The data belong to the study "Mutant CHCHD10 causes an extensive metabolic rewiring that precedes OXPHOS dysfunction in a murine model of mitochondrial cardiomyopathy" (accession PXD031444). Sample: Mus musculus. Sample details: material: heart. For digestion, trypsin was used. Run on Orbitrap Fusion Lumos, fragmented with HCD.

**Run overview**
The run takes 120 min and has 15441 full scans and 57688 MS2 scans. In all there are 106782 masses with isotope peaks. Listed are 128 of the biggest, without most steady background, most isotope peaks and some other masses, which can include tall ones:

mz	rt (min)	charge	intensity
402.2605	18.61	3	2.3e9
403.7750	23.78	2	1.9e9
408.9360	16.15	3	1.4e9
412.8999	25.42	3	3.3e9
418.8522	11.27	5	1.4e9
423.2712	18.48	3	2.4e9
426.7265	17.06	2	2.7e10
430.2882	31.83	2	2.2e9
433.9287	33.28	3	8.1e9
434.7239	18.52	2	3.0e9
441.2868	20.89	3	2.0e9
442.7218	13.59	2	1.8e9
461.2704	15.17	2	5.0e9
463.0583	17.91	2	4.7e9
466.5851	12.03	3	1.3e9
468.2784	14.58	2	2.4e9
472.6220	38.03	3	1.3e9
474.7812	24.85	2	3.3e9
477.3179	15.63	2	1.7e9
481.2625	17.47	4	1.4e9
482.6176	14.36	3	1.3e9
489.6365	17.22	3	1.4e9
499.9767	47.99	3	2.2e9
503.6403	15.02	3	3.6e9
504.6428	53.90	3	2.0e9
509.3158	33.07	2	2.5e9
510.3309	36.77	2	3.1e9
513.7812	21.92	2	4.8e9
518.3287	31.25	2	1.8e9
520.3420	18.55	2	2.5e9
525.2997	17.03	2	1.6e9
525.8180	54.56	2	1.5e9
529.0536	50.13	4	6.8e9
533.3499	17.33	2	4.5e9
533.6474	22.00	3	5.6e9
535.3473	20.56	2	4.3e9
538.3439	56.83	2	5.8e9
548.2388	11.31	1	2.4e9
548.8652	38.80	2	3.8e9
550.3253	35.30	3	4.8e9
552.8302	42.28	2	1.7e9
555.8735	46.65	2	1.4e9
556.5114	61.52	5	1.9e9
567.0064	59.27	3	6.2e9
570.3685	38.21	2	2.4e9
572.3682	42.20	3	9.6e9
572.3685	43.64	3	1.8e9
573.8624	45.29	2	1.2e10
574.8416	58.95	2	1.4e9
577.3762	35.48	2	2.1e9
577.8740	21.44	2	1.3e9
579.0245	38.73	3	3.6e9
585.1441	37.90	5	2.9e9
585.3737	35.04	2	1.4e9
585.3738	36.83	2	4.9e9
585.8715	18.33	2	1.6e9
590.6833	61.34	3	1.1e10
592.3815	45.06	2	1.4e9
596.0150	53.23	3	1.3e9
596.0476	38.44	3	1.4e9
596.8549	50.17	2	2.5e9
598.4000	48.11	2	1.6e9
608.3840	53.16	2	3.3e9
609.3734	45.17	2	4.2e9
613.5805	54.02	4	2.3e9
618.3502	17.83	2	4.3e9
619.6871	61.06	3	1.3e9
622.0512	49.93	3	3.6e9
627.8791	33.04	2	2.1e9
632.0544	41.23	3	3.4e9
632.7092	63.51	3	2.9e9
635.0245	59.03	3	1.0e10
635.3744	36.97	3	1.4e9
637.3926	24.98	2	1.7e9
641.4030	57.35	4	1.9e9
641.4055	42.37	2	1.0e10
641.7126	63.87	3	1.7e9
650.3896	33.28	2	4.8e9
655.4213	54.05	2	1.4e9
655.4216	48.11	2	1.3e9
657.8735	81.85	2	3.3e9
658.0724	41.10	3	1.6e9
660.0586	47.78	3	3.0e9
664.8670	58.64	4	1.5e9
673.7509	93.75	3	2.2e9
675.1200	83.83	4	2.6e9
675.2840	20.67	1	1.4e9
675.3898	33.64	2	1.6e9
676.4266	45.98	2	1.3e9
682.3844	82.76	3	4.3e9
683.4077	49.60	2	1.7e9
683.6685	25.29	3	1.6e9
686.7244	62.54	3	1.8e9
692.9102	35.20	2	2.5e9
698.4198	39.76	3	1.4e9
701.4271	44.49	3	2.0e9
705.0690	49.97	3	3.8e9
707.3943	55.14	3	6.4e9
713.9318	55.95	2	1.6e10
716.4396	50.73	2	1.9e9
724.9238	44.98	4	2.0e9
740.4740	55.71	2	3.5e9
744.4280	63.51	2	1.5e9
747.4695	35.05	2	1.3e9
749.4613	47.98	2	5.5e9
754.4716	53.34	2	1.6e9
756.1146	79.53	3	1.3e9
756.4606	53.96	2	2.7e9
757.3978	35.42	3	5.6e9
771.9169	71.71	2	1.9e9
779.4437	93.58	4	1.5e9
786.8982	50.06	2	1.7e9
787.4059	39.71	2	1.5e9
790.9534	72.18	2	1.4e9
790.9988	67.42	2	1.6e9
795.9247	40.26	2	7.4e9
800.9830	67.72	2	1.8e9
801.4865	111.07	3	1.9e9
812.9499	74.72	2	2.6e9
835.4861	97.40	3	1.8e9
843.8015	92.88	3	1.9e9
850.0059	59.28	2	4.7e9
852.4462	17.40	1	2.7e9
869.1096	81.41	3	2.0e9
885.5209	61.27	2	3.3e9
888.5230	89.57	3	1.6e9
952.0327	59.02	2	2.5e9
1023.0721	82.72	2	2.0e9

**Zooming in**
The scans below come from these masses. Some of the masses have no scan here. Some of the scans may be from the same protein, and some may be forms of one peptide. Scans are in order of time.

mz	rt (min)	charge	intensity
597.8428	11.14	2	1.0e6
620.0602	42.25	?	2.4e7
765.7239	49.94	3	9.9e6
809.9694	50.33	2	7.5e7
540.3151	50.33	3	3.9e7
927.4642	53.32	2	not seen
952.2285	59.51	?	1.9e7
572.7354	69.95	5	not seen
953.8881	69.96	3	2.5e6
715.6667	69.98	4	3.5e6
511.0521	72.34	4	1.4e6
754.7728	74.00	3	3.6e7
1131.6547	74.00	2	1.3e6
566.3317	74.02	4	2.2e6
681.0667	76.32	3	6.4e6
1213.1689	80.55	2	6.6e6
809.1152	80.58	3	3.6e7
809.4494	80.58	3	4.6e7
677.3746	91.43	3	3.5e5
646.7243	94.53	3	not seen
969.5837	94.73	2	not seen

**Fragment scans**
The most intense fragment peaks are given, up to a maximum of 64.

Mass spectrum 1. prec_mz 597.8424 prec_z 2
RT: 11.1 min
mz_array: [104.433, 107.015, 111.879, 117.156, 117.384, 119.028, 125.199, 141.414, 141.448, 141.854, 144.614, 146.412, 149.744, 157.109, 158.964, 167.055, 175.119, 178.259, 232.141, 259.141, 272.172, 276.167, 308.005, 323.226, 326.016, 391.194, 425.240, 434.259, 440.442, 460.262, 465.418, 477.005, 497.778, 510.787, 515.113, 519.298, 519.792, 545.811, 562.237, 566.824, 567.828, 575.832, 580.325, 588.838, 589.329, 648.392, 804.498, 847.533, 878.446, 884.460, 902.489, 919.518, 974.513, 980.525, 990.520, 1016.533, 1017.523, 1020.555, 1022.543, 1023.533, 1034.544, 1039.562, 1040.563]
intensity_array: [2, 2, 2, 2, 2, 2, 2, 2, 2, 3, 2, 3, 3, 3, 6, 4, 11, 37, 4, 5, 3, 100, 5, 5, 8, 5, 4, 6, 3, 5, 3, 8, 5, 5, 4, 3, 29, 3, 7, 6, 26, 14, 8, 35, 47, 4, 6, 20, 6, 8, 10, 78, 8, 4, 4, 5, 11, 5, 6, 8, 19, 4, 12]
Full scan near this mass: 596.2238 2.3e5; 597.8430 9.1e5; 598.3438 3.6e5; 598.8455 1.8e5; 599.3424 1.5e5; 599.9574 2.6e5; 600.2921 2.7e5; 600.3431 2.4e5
Assignments: 175.119 [y1], 276.167 [y2], 391.194 [y3], 434.259 [b1], 648.392 [b3], 804.498 [b4], 919.518 [b5], 460.262 [b5++], 510.787 [b6++], 157.109 [y1-H2O], 259.141 [y2-NH3], 902.489 [b5-NH3], 588.838 [prec-H2O++], 589.329 [prec-NH3++]
Putative peptide: [TMTpro]-ETIRDTR (confidence 80%)
From: Titin (Ttn, A2ASS6), if the peptide is right

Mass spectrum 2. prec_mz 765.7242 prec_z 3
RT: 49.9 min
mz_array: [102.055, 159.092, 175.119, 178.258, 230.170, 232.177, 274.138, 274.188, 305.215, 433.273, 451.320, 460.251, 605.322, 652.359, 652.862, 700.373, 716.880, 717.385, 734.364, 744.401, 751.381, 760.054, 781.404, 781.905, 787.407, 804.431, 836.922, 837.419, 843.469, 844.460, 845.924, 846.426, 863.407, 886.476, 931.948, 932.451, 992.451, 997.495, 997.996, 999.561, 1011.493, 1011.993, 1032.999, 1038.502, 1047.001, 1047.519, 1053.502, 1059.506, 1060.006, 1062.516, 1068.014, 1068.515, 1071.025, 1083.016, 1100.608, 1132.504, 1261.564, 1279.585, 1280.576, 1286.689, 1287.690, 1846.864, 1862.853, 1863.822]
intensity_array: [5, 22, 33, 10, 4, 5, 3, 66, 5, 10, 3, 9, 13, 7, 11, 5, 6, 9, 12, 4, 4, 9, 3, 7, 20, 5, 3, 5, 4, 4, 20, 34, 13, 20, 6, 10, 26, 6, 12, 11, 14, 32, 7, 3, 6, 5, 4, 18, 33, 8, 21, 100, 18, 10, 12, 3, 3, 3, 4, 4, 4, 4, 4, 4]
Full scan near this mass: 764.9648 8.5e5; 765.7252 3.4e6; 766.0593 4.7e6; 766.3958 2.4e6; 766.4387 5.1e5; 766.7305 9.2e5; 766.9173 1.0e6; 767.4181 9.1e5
Assignments: 175.119 [y1], 274.188 [y2], 460.251 [y4], 804.431 [y7], 652.359 [y11++], 716.880 [y12++], 781.404 [y13++], 845.924 [y14++], 931.948 [y16++], 433.273 [b1], 605.322 [b3], 734.364 [b4], 863.407 [b5], 992.451 [b6], 1279.585 [b8], 1011.493 [b15++], 700.373 [y6-NH3], 787.407 [y7-NH3], 886.476 [y8-NH3], 999.561 [y9-NH3], 1100.608 [y10-NH3], 1286.689 [y11-NH3], 836.922 [y14-H2O++], 1261.564 [b8-H2O], 760.054 [prec-NH3+++], 102.055 [Imm-E], 159.092 [Imm-W], 305.215 [whole tag], 652.862 [y11++ iso1], 717.385 [y12++ iso1], 837.419 [y14-H2O++ iso1], 846.426 [y14++ iso1], 932.451 [y16++ iso1], 1011.993 [b15++ iso1], 1287.690 [y11-NH3 iso1]
Putative peptide: [TMTpro]-QGDEEEWTIVSTRGEVR (confidence 99%)
From: Titin (Ttn, A2ASS6)

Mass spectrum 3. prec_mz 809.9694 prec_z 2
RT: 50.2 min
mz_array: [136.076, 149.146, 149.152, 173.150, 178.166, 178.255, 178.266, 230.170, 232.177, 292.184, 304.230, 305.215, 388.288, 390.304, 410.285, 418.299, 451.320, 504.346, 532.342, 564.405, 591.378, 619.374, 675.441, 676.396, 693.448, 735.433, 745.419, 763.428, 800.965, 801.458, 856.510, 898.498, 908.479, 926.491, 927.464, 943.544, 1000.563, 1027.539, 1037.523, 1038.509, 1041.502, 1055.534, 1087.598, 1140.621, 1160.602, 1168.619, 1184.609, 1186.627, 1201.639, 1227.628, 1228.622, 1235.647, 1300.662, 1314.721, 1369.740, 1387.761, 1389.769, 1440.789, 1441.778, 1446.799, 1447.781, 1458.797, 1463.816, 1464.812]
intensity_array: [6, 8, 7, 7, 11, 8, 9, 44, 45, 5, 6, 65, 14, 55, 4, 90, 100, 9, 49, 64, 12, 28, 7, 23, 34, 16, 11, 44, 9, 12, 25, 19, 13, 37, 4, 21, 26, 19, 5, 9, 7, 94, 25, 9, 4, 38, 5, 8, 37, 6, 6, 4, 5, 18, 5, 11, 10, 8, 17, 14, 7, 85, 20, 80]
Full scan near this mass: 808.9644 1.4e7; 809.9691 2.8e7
Assignments: 451.320 [y1], 564.405 [y2], 693.448 [y3], 856.510 [y4], 943.544 [y5], 1000.563 [y6], 1087.598 [y7], 1201.639 [y8], 418.299 [b1], 532.342 [b2], 619.374 [b3], 676.396 [b4], 763.428 [b5], 926.491 [b6], 1055.534 [b7], 1168.619 [b8], 675.441 [y3-H2O], 1184.609 [y8-NH3], 745.419 [b5-H2O], 908.479 [b6-H2O], 1037.523 [b7-H2O], 1038.509 [b7-NH3], 390.304 [a1], 504.346 [a2], 591.378 [a3], 735.433 [a5], 898.498 [a6], 1027.539 [a7], 1140.621 [a8], 800.965 [prec-H2O++], 801.458 [prec-NH3++], 136.076 [Imm-Y], 305.215 [whole tag]
Putative peptide: [TMTpro]-LNSGSYELK[TMTpro] (confidence 99%)
From: Titin (Ttn, A2ASS6)

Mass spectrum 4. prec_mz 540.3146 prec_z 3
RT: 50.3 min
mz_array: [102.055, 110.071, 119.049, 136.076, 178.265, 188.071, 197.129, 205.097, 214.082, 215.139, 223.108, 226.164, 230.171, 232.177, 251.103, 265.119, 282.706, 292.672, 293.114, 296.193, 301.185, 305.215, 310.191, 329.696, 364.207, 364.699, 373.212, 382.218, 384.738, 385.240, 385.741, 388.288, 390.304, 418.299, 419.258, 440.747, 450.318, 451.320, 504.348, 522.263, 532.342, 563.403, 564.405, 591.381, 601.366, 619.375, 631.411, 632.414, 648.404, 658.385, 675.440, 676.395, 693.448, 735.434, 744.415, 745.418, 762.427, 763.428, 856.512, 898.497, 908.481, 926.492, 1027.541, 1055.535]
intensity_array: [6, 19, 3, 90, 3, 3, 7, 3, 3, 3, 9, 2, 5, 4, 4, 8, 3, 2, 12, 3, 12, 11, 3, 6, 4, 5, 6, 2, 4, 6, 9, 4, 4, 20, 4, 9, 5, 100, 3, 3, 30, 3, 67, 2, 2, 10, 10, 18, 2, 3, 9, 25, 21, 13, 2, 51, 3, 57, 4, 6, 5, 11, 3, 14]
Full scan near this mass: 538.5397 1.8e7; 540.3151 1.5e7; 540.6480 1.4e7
The same neutral mass as scan 3, in a different charge state and at about the same time. Recurring here: scan 3's b4, b5, b6, b7, y1, y2, y3 and y4.
Assignments: 451.320 [y1], 226.164 [y1++], 564.405 [y2], 282.706 [y2++], 693.448 [y3], 856.512 [y4], 418.299 [b1], 532.342 [b2], 619.375 [b3], 676.395 [b4], 763.428 [b5], 926.492 [b6], 1055.535 [b7], 675.440 [y3-H2O], 601.366 [b3-H2O], 658.385 [b4-H2O], 745.418 [b5-H2O], 908.481 [b6-H2O], 390.304 [a1], 504.348 [a2], 591.381 [a3], 648.404 [a4], 735.434 [a5], 898.497 [a6], 1027.541 [a7], 223.108 [internal-SY-CO], 251.103 [internal-SY], 265.119 [internal-YE-CO], 293.114 [internal-YE], 102.055 [Imm-E], 136.076 [Imm-Y], 305.215 [whole tag]
Putative peptide: [TMTpro]-LNSGSYELK[TMTpro] (confidence 99%)
From: Titin (Ttn, A2ASS6)

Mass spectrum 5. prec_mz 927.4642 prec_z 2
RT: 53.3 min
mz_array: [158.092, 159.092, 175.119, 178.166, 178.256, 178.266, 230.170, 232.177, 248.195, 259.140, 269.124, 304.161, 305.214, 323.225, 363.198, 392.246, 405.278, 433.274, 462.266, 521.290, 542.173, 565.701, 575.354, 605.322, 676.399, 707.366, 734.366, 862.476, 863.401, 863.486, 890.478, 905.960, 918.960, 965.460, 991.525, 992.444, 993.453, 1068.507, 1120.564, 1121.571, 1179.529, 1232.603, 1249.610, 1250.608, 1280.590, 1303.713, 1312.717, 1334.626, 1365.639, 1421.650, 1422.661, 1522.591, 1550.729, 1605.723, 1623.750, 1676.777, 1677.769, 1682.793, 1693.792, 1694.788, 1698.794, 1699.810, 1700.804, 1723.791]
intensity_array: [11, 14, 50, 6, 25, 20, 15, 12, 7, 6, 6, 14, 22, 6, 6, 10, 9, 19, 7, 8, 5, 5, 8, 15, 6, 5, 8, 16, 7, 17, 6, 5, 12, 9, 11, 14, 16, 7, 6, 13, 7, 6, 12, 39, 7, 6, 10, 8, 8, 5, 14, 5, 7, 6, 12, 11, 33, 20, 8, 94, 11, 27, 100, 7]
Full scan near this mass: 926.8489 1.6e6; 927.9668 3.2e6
Relative to scan 2, the neutral mass is about 441.24 Da lighter. Recurring here: scan 2's b1, b3, b4, b5, b6 and y1. Moved by the same mass: that scan's y7 to 363.198 (y3 here).
Assignments: 175.119 [y1], 363.198 [y3], 462.266 [y4], 575.354 [y5], 676.399 [y6], 862.476 [y7], 991.525 [y8], 1120.564 [y9], 1249.610 [y10], 1421.650 [y12], 433.274 [b1], 605.322 [b3], 734.366 [b4], 863.401 [b5], 992.444 [b6], 158.092 [y1-NH3], 259.140 [y2-NH3], 405.278 [a1], 918.960 [prec-NH3++], 159.092 [Imm-W], 305.214 [whole tag], 863.486 [y7 iso1], 993.453 [b6 iso1]
Putative peptide: [TMTpro]-QGDEEEWTIVSTR (confidence 99%)
From: Titin (Ttn, A2ASS6)

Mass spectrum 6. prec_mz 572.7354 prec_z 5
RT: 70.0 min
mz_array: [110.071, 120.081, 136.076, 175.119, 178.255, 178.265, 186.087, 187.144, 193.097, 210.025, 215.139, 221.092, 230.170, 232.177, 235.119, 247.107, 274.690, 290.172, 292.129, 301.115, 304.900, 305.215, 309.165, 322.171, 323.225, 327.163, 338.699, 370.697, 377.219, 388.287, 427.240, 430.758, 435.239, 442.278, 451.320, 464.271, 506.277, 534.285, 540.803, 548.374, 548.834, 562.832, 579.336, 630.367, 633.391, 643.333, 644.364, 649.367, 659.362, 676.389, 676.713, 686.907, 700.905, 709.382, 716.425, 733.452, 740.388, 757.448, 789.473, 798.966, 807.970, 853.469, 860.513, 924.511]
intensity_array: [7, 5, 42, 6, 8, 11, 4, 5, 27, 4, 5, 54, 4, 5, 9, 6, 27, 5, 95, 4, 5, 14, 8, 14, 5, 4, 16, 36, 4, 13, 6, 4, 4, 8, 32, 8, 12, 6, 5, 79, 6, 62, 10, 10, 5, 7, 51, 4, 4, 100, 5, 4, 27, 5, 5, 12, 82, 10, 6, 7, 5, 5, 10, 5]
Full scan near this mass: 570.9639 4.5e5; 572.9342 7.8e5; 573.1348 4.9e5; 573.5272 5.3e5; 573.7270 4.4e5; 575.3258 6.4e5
Assignments: 451.320 [y1], 548.374 [y2], 274.690 [y2++], 733.452 [y4], 534.285 [b2], 562.832 [b5++], 644.364 [b6++], 700.905 [b7++], 757.448 [b8++], 807.970 [b9++], 716.425 [y4-NH3], 798.966 [b9-H2O++], 301.115 [internal-ENG], 136.076 [Imm-Y], 305.215 [whole tag]
Putative peptide: [TMTpro]-NDTGK[TMTpro]YILTIENGVGQPK[TMTpro] (confidence 99%)
From: Titin (Ttn, A2ASS6)

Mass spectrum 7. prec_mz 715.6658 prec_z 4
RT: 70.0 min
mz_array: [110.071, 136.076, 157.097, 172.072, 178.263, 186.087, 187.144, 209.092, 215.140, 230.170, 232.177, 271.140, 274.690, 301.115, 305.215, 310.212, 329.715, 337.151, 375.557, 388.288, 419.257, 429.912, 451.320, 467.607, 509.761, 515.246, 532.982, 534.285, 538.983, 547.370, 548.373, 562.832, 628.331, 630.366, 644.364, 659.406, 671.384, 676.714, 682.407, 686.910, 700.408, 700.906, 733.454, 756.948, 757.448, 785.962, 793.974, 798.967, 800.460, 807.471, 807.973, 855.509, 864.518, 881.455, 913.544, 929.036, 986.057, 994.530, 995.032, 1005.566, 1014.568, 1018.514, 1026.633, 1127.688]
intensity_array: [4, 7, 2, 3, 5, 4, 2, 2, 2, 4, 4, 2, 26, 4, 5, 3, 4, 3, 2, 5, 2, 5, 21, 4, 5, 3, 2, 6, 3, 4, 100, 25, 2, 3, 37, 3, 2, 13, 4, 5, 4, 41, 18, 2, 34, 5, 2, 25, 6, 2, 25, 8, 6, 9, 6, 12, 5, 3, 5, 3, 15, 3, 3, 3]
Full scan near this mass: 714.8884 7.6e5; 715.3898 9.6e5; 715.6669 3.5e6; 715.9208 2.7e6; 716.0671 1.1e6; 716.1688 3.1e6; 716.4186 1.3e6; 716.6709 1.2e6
Same neutral mass as scan 6, in a different charge state and at about the same time. The peaks in common include scan 6's b6++, b7++, b8++, b9++, y1, y2, y2++ and y4.
Assignments: 451.320 [y1], 548.373 [y2], 274.690 [y2++], 733.454 [y4], 419.257 [b1], 534.285 [b2], 562.832 [b5++], 644.364 [b6++], 700.906 [b7++], 757.448 [b8++], 807.973 [b9++], 864.518 [b10++], 929.036 [b11++], 986.057 [b12++], 1014.568 [b13++], 659.406 [y3-NH3], 798.967 [b9-H2O++], 855.509 [b10-H2O++], 1005.566 [b13-H2O++], 157.097 [internal-GV], 172.072 [internal-NG], 186.087 [internal-GQ], 187.144 [internal-LT-CO], 215.140 [internal-LT], 271.140 [internal-NGV], 301.115 [internal-ENG], 136.076 [Imm-Y], 305.215 [whole tag]
Putative peptide: [TMTpro]-NDTGK[TMTpro]YILTIENGVGQPK[TMTpro] (confidence 99%)
From: Titin (Ttn, A2ASS6)

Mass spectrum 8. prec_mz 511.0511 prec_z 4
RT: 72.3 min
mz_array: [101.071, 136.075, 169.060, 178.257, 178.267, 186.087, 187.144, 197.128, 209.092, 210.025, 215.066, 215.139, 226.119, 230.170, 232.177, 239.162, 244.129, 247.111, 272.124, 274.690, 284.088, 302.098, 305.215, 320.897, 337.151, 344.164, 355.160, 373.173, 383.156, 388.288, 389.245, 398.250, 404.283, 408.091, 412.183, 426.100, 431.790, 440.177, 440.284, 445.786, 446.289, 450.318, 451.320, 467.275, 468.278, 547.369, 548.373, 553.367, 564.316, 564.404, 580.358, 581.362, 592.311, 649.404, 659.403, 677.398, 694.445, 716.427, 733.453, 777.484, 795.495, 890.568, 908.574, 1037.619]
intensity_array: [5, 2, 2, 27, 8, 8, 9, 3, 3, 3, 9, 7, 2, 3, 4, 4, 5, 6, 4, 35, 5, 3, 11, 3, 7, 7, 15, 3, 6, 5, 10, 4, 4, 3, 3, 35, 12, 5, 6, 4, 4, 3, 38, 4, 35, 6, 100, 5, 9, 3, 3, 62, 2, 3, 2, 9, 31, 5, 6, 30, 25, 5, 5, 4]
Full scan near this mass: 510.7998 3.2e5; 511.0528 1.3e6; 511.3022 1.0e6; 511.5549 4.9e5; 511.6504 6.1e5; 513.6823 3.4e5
Compared with scan 7, this peptide measures about 818.46 Da lighter. Recurring here: that scan's y1, y2, y2++ and y4.
Assignments: 451.320 [y1], 548.373 [y2], 274.690 [y2++], 733.453 [y4], 468.278 [b1], 581.362 [b2], 694.445 [b3], 795.495 [b4], 908.574 [b5], 1037.619 [b6], 659.403 [y3-NH3], 716.427 [y4-NH3], 777.484 [b4-H2O], 890.568 [b5-H2O], 440.284 [a1], 553.367 [a2], 186.087 [internal-GQ], 187.144 [internal-LT-CO], 197.128 [internal-LT-H2O], 215.139 [internal-LT], 226.119 [internal-QP], 272.124 [internal-N[Deamidated]GV], 284.088 [internal-EN[Deamidated]G-H2O], 302.098 [internal-EN[Deamidated]G], 101.071 [Imm-Q], 136.075 [Imm-Y], 305.215 [whole tag]
Putative peptide: [TMTpro]-YILTIEN[Deamidated]GVGQPK[TMTpro] (confidence 90%)
From: Titin (Ttn, A2ASS6)

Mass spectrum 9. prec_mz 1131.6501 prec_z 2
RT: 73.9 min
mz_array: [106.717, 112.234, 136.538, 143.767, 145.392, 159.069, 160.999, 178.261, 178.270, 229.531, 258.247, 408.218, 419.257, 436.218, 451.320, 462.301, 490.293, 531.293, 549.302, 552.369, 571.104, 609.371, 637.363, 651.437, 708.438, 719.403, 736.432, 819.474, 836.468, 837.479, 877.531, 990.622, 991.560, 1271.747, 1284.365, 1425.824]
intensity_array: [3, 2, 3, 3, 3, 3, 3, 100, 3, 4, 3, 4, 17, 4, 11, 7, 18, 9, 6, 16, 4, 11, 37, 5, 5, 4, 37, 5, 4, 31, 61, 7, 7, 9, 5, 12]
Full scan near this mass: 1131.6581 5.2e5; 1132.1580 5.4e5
Assignments: 451.320 [y1], 552.369 [y2], 651.437 [y3], 877.531 [y5], 990.622 [y6], 1271.747 [y9], 1425.824 [y11], 419.257 [b1], 490.293 [b2], 637.363 [b3], 736.432 [b4], 837.479 [b5], 991.560 [b7], 719.403 [b4-NH3], 819.474 [b5-H2O], 462.301 [a2], 609.371 [a3], 708.438 [a4], 436.218 [internal-PGPPS], 549.302 [internal-PGPPSI]
Putative peptide: [TMTpro]-NAFVTPGPPSIPEVTK[TMTpro] (confidence 99%)
From: Titin (Ttn, A2ASS6)

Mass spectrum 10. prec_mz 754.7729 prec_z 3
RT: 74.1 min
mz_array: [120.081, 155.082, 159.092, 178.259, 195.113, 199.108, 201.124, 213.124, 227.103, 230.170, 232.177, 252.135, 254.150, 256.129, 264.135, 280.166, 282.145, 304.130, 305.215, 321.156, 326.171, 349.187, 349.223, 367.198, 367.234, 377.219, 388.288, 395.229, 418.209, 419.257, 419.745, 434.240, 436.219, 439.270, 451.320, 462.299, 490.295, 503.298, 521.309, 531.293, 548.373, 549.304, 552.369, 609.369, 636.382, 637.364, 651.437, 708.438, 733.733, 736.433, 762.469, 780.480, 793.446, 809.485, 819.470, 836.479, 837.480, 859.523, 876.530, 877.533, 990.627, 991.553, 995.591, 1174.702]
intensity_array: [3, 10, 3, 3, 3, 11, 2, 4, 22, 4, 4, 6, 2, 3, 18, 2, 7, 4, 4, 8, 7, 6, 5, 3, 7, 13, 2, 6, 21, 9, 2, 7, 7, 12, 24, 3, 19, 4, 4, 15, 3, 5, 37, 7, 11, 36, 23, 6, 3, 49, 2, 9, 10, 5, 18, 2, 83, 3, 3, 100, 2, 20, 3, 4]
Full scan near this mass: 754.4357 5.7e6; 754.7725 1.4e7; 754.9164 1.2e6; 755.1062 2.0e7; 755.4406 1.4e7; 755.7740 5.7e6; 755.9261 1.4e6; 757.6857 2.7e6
Same neutral mass as scan 9, at another charge and at about the same time. The peaks in common include that scan's b3, b4, b5, b7, y1, y2, y3 and y5.
Assignments: 451.320 [y1], 552.369 [y2], 651.437 [y3], 780.480 [y4], 877.533 [y5], 439.270 [y5++], 1174.702 [y8], 636.382 [y9++], 419.257 [b1], 490.295 [b2], 637.364 [b3], 736.433 [b4], 837.480 [b5], 991.553 [b7], 762.469 [y4-H2O], 859.523 [y5-H2O], 819.470 [b5-H2O], 462.299 [a2], 609.369 [a3], 708.438 [a4], 809.485 [a5], 155.082 [internal-PG], 195.113 [internal-PP], 199.108 [internal-TP], 201.124 [internal-VT], 227.103 [internal-PE], 252.135 [internal-PGP], 256.129 [internal-TPG], 264.135 [internal-PPS-H2O], 282.145 [internal-PPS], 326.171 [internal-PEV], 349.187 [internal-PGPP], 395.229 [internal-PPSI], 436.219 [internal-PGPPS], 549.304 [internal-PGPPSI], 120.081 [Imm-F], 305.215 [whole tag]
Putative peptide: [TMTpro]-NAFVTPGPPSIPEVTK[TMTpro] (confidence 99%)
From: Titin (Ttn, A2ASS6)

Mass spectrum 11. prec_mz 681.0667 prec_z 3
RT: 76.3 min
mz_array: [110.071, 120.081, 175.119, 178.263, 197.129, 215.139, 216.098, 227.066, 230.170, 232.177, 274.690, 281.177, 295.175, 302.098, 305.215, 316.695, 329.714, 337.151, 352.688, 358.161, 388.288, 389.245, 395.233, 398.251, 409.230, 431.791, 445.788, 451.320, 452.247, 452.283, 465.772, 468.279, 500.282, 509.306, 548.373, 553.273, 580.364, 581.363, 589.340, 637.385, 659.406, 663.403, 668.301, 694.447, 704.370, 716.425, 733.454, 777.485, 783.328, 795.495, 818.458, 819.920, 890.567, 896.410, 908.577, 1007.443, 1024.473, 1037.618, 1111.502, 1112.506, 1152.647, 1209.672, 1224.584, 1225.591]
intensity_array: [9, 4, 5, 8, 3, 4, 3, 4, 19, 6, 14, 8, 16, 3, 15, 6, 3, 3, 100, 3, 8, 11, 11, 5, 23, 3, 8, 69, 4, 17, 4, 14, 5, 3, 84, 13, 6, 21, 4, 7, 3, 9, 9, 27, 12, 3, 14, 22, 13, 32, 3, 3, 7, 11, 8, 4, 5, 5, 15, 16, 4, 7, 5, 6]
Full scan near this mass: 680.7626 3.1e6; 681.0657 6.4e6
The same neutral mass as scan 8, at another charge, but 4 min later. Shared peaks include that scan's b3, b4, b5, b6, y1, y2, y2++ and y4.
Assignments: 451.320 [y1], 548.373 [y2], 274.690 [y2++], 733.454 [y4], 468.279 [b1], 581.363 [b2], 694.447 [b3], 795.495 [b4], 908.577 [b5], 1037.618 [b6], 1152.647 [b7], 1209.672 [b8], 659.406 [y3-NH3], 716.425 [y4-NH3], 777.485 [b4-H2O], 890.567 [b5-H2O], 197.129 [internal-LT-H2O], 215.139 [internal-LT], 302.098 [internal-EN[Deamidated]G], 358.161 [internal-IEN[Deamidated]], 305.215 [whole tag]
Putative peptide: [TMTpro]-YILTIEN[Deamidated]GVGQPK[TMTpro] (confidence 90%)
From: Titin (Ttn, A2ASS6)

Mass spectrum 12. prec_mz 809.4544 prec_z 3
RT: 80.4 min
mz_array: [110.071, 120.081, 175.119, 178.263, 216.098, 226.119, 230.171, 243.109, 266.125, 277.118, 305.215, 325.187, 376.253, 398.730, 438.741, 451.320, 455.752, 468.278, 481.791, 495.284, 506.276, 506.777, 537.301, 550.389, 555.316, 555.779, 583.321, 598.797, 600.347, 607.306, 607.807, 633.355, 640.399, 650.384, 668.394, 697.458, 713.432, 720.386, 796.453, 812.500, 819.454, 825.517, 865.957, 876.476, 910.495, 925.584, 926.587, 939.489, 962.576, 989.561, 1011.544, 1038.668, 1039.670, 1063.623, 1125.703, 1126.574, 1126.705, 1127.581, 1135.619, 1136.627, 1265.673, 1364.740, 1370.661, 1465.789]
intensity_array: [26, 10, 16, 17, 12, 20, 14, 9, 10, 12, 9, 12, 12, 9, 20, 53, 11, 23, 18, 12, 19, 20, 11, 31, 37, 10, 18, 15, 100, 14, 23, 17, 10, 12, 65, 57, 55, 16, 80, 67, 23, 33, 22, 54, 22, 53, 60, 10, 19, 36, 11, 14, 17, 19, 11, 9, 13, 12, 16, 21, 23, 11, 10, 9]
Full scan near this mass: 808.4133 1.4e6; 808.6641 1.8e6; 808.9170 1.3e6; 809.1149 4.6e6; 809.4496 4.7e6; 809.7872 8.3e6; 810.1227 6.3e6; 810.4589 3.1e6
Assignments: 175.119 [y1], 600.347 [y5], 713.432 [y6], 812.500 [y7], 925.584 [y8], 1038.668 [y9], 1125.703 [y10], 650.384 [y12++], 468.278 [b1], 555.316 [b2], 668.394 [b3], 796.453 [b4], 910.495 [b5], 1011.544 [b6], 1126.574 [b7], 583.321 [y5-NH3], 537.301 [b2-H2O], 640.399 [a3], 216.098 [internal-NT], 226.119 [internal-PQ], 243.109 [internal-QN], 325.187 [internal-PQV], 305.215 [whole tag], 926.587 [y8 iso1], 1039.670 [y9 iso1], 1126.705 [y10 iso1], 1127.581 [b7 iso1]
Putative peptide: [TMTpro]-YSIQNTDSSSLLVIPQVTR as its M+1 isotope (confidence 90%)
From: Titin (Ttn, A2ASS6)

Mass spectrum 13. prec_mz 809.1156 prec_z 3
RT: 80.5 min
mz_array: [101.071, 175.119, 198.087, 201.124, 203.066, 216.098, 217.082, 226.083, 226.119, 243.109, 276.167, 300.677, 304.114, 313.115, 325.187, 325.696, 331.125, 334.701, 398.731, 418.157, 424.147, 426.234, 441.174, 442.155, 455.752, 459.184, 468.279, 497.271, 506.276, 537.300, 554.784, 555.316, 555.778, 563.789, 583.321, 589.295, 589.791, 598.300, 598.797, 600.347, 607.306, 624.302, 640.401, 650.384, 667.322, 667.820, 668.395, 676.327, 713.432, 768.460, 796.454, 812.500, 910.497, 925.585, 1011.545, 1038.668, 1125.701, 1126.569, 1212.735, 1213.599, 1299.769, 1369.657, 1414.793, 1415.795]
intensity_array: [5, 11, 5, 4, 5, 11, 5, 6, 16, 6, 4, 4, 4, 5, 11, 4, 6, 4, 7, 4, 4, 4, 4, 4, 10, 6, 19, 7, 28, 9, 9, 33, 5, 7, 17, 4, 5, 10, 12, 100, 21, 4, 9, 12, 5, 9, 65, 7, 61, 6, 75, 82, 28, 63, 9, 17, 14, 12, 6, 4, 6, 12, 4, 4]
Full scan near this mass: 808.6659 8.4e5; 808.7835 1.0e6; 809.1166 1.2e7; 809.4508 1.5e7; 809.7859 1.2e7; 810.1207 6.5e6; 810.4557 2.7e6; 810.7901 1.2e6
Assignments: 175.119 [y1], 276.167 [y2], 600.347 [y5], 300.677 [y5++], 713.432 [y6], 812.500 [y7], 925.585 [y8], 1038.668 [y9], 1125.701 [y10], 1212.735 [y11], 1299.769 [y12], 650.384 [y12++], 1414.793 [y13], 468.279 [b1], 555.316 [b2], 668.395 [b3], 796.454 [b4], 910.497 [b5], 1011.545 [b6], 1126.569 [b7], 1213.599 [b8], 583.321 [y5-NH3], 537.300 [b2-H2O], 1369.657 [b10-H2O], 640.401 [a3], 768.460 [a4], 198.087 [internal-NT-H2O], 201.124 [internal-SI], 203.066 [internal-DS], 216.098 [internal-NT], 217.082 [internal-TD], 226.119 [internal-PQ], 243.109 [internal-QN], 304.114 [internal-TDS], 313.115 [internal-NTD-H2O], 325.187 [internal-PQV], 331.125 [internal-NTD], 418.157 [internal-NTDS], 426.234 [internal-PQVT], 459.184 [internal-QNTD], 101.071 [Imm-Q], 1415.795 [y13 iso1]
Putative peptide: [TMTpro]-YSIQNTDSSSLLVIPQVTR (confidence 99%)
From: Titin (Ttn, A2ASS6)

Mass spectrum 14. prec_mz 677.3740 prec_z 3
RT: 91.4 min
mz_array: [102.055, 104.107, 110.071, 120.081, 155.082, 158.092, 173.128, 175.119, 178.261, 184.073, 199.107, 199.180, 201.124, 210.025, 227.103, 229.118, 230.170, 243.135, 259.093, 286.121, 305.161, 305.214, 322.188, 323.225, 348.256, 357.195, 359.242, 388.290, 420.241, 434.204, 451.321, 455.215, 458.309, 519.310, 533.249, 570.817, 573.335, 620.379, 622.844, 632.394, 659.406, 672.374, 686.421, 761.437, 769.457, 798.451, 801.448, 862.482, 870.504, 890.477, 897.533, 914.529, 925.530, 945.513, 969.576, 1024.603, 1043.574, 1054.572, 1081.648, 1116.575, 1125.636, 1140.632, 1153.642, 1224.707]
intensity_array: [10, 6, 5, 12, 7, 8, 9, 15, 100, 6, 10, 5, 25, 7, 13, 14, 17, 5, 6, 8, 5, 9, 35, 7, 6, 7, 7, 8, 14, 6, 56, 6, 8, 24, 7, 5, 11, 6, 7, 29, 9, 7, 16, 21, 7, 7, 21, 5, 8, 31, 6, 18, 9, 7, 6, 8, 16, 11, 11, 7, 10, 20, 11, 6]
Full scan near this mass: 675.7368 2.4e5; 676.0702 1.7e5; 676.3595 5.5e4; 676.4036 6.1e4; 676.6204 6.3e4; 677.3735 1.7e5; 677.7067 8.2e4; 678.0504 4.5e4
Assignments: 175.119 [y1], 359.242 [y3], 458.309 [y4], 573.335 [y5], 686.421 [y6], 801.448 [y7], 914.529 [y8], 1043.574 [y9], 1140.632 [y10], 570.817 [y10++], 420.241 [b1], 519.310 [b2], 632.394 [b3], 761.437 [b4], 890.477 [b5], 1116.575 [b7], 158.092 [y1-NH3], 862.482 [a5], 455.215 [internal-PEID], 102.055 [Imm-E], 305.214 [whole tag]
Putative peptide: [TMTpro]-DVLEEPEIDLDVALR (confidence 99%)
From: Titin (Ttn, A2ASS6)

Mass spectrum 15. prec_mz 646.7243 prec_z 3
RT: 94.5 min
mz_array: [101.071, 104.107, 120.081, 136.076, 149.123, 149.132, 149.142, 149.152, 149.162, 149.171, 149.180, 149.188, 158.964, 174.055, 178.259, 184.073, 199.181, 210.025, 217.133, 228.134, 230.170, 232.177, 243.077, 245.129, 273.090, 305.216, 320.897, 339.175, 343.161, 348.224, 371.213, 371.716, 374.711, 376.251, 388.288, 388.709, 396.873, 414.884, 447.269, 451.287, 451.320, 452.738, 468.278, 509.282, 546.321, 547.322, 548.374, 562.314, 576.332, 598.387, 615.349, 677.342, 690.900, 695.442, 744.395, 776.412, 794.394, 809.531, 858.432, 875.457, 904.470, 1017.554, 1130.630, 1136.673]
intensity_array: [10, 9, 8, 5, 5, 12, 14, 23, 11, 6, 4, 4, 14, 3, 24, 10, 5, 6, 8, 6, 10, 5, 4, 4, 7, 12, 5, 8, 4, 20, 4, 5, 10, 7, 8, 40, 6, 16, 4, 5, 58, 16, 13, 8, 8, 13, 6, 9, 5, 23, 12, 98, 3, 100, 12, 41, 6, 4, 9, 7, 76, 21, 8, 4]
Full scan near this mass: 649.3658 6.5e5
Assignments: 451.320 [y1], 598.387 [y2], 695.442 [y3], 348.224 [y3++], 376.251 [b1], 562.314 [b3], 677.342 [b4], 776.412 [b5], 904.470 [b6], 1017.554 [b7], 1130.630 [b8], 217.133 [internal-PF-CO], 228.134 [internal-VQ], 245.129 [internal-PF], 343.161 [internal-DVQ], 101.071 [Imm-Q], 120.081 [Imm-F], 305.216 [whole tag]
Putative peptide: [TMTpro]-AGEDVQLLIPFK[TMTpro] (confidence 99%)
From: Titin (Ttn, A2ASS6)

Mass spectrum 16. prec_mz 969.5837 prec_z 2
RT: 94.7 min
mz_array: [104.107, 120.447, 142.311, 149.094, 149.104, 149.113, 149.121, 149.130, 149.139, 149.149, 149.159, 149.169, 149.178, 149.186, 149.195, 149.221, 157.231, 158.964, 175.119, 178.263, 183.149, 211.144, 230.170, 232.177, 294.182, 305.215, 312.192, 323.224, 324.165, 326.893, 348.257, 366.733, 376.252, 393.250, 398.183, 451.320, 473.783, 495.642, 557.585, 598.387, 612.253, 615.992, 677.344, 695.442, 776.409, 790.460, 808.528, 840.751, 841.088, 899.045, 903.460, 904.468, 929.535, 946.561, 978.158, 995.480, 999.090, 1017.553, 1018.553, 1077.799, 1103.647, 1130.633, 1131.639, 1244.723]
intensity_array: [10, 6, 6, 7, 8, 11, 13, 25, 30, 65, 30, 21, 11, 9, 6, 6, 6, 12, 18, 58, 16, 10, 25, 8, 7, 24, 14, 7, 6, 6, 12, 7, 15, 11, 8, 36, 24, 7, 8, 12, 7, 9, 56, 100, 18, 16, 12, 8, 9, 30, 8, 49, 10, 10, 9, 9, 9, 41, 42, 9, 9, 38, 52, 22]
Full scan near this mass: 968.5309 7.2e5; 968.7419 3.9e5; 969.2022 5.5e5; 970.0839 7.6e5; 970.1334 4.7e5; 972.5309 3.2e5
The same neutral mass as scan 15, in a different charge state and at about the same time. Recurring here: scan 15's b4, b5, b6, b7, b8, y1, y2 and y3.
Assignments: 451.320 [y1], 598.387 [y2], 695.442 [y3], 808.528 [y4], 376.252 [b1], 677.344 [b4], 776.409 [b5], 904.468 [b6], 1017.553 [b7], 1130.633 [b8], 348.257 [a1], 305.215 [whole tag], 1018.553 [b7 iso1], 1131.639 [b8 iso1]
Putative peptide: [TMTpro]-AGEDVQLLIPFK[TMTpro] (confidence 99%)
From: Titin (Ttn, A2ASS6)

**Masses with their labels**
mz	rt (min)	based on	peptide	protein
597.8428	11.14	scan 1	[TMTpro]-ETIRDTR (uncertain)	Ttn, if the peptide is right
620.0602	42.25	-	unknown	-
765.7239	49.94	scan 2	[TMTpro]-QGDEEEWTIVSTRGEVR	Ttn
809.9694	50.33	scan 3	[TMTpro]-LNSGSYELK[TMTpro]	Ttn
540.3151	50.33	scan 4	[TMTpro]-LNSGSYELK[TMTpro]	Ttn
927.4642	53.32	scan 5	[TMTpro]-QGDEEEWTIVSTR	Ttn
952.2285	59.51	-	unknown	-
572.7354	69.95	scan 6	[TMTpro]-NDTGK[TMTpro]YILTIENGVGQPK[TMTpro]	Ttn
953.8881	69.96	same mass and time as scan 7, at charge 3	[TMTpro]-NDTGK[TMTpro]YILTIENGVGQPK[TMTpro]	Ttn
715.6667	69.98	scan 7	[TMTpro]-NDTGK[TMTpro]YILTIENGVGQPK[TMTpro]	Ttn
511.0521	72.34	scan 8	[TMTpro]-YILTIEN[Deamidated]GVGQPK[TMTpro]	Ttn
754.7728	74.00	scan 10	[TMTpro]-NAFVTPGPPSIPEVTK[TMTpro]	Ttn
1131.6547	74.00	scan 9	[TMTpro]-NAFVTPGPPSIPEVTK[TMTpro]	Ttn
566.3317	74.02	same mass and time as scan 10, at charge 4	[TMTpro]-NAFVTPGPPSIPEVTK[TMTpro]	Ttn
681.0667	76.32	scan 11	[TMTpro]-YILTIEN[Deamidated]GVGQPK[TMTpro]	Ttn
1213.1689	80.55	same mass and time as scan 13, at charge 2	[TMTpro]-YSIQNTDSSSLLVIPQVTR	Ttn
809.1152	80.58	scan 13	[TMTpro]-YSIQNTDSSSLLVIPQVTR	Ttn
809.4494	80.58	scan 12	[TMTpro]-YSIQNTDSSSLLVIPQVTR as its M+1 isotope	Ttn
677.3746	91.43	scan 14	[TMTpro]-DVLEEPEIDLDVALR	Ttn
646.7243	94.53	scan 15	[TMTpro]-AGEDVQLLIPFK[TMTpro]	Ttn
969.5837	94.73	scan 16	[TMTpro]-AGEDVQLLIPFK[TMTpro]	Ttn

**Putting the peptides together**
- Scans 2, 3, 4, 5, 6, 7, 8, 9, 10, 11, 12, 13, 14, 15 and 16: 9 peptides of Titin (Ttn, A2ASS6). These scans cover residues 28727-28735, 28850-28865, 28996-29012, 29053-29067, 29074-29085 and 29107-29143 of its 35213 residues. Scan 1 may belong here too.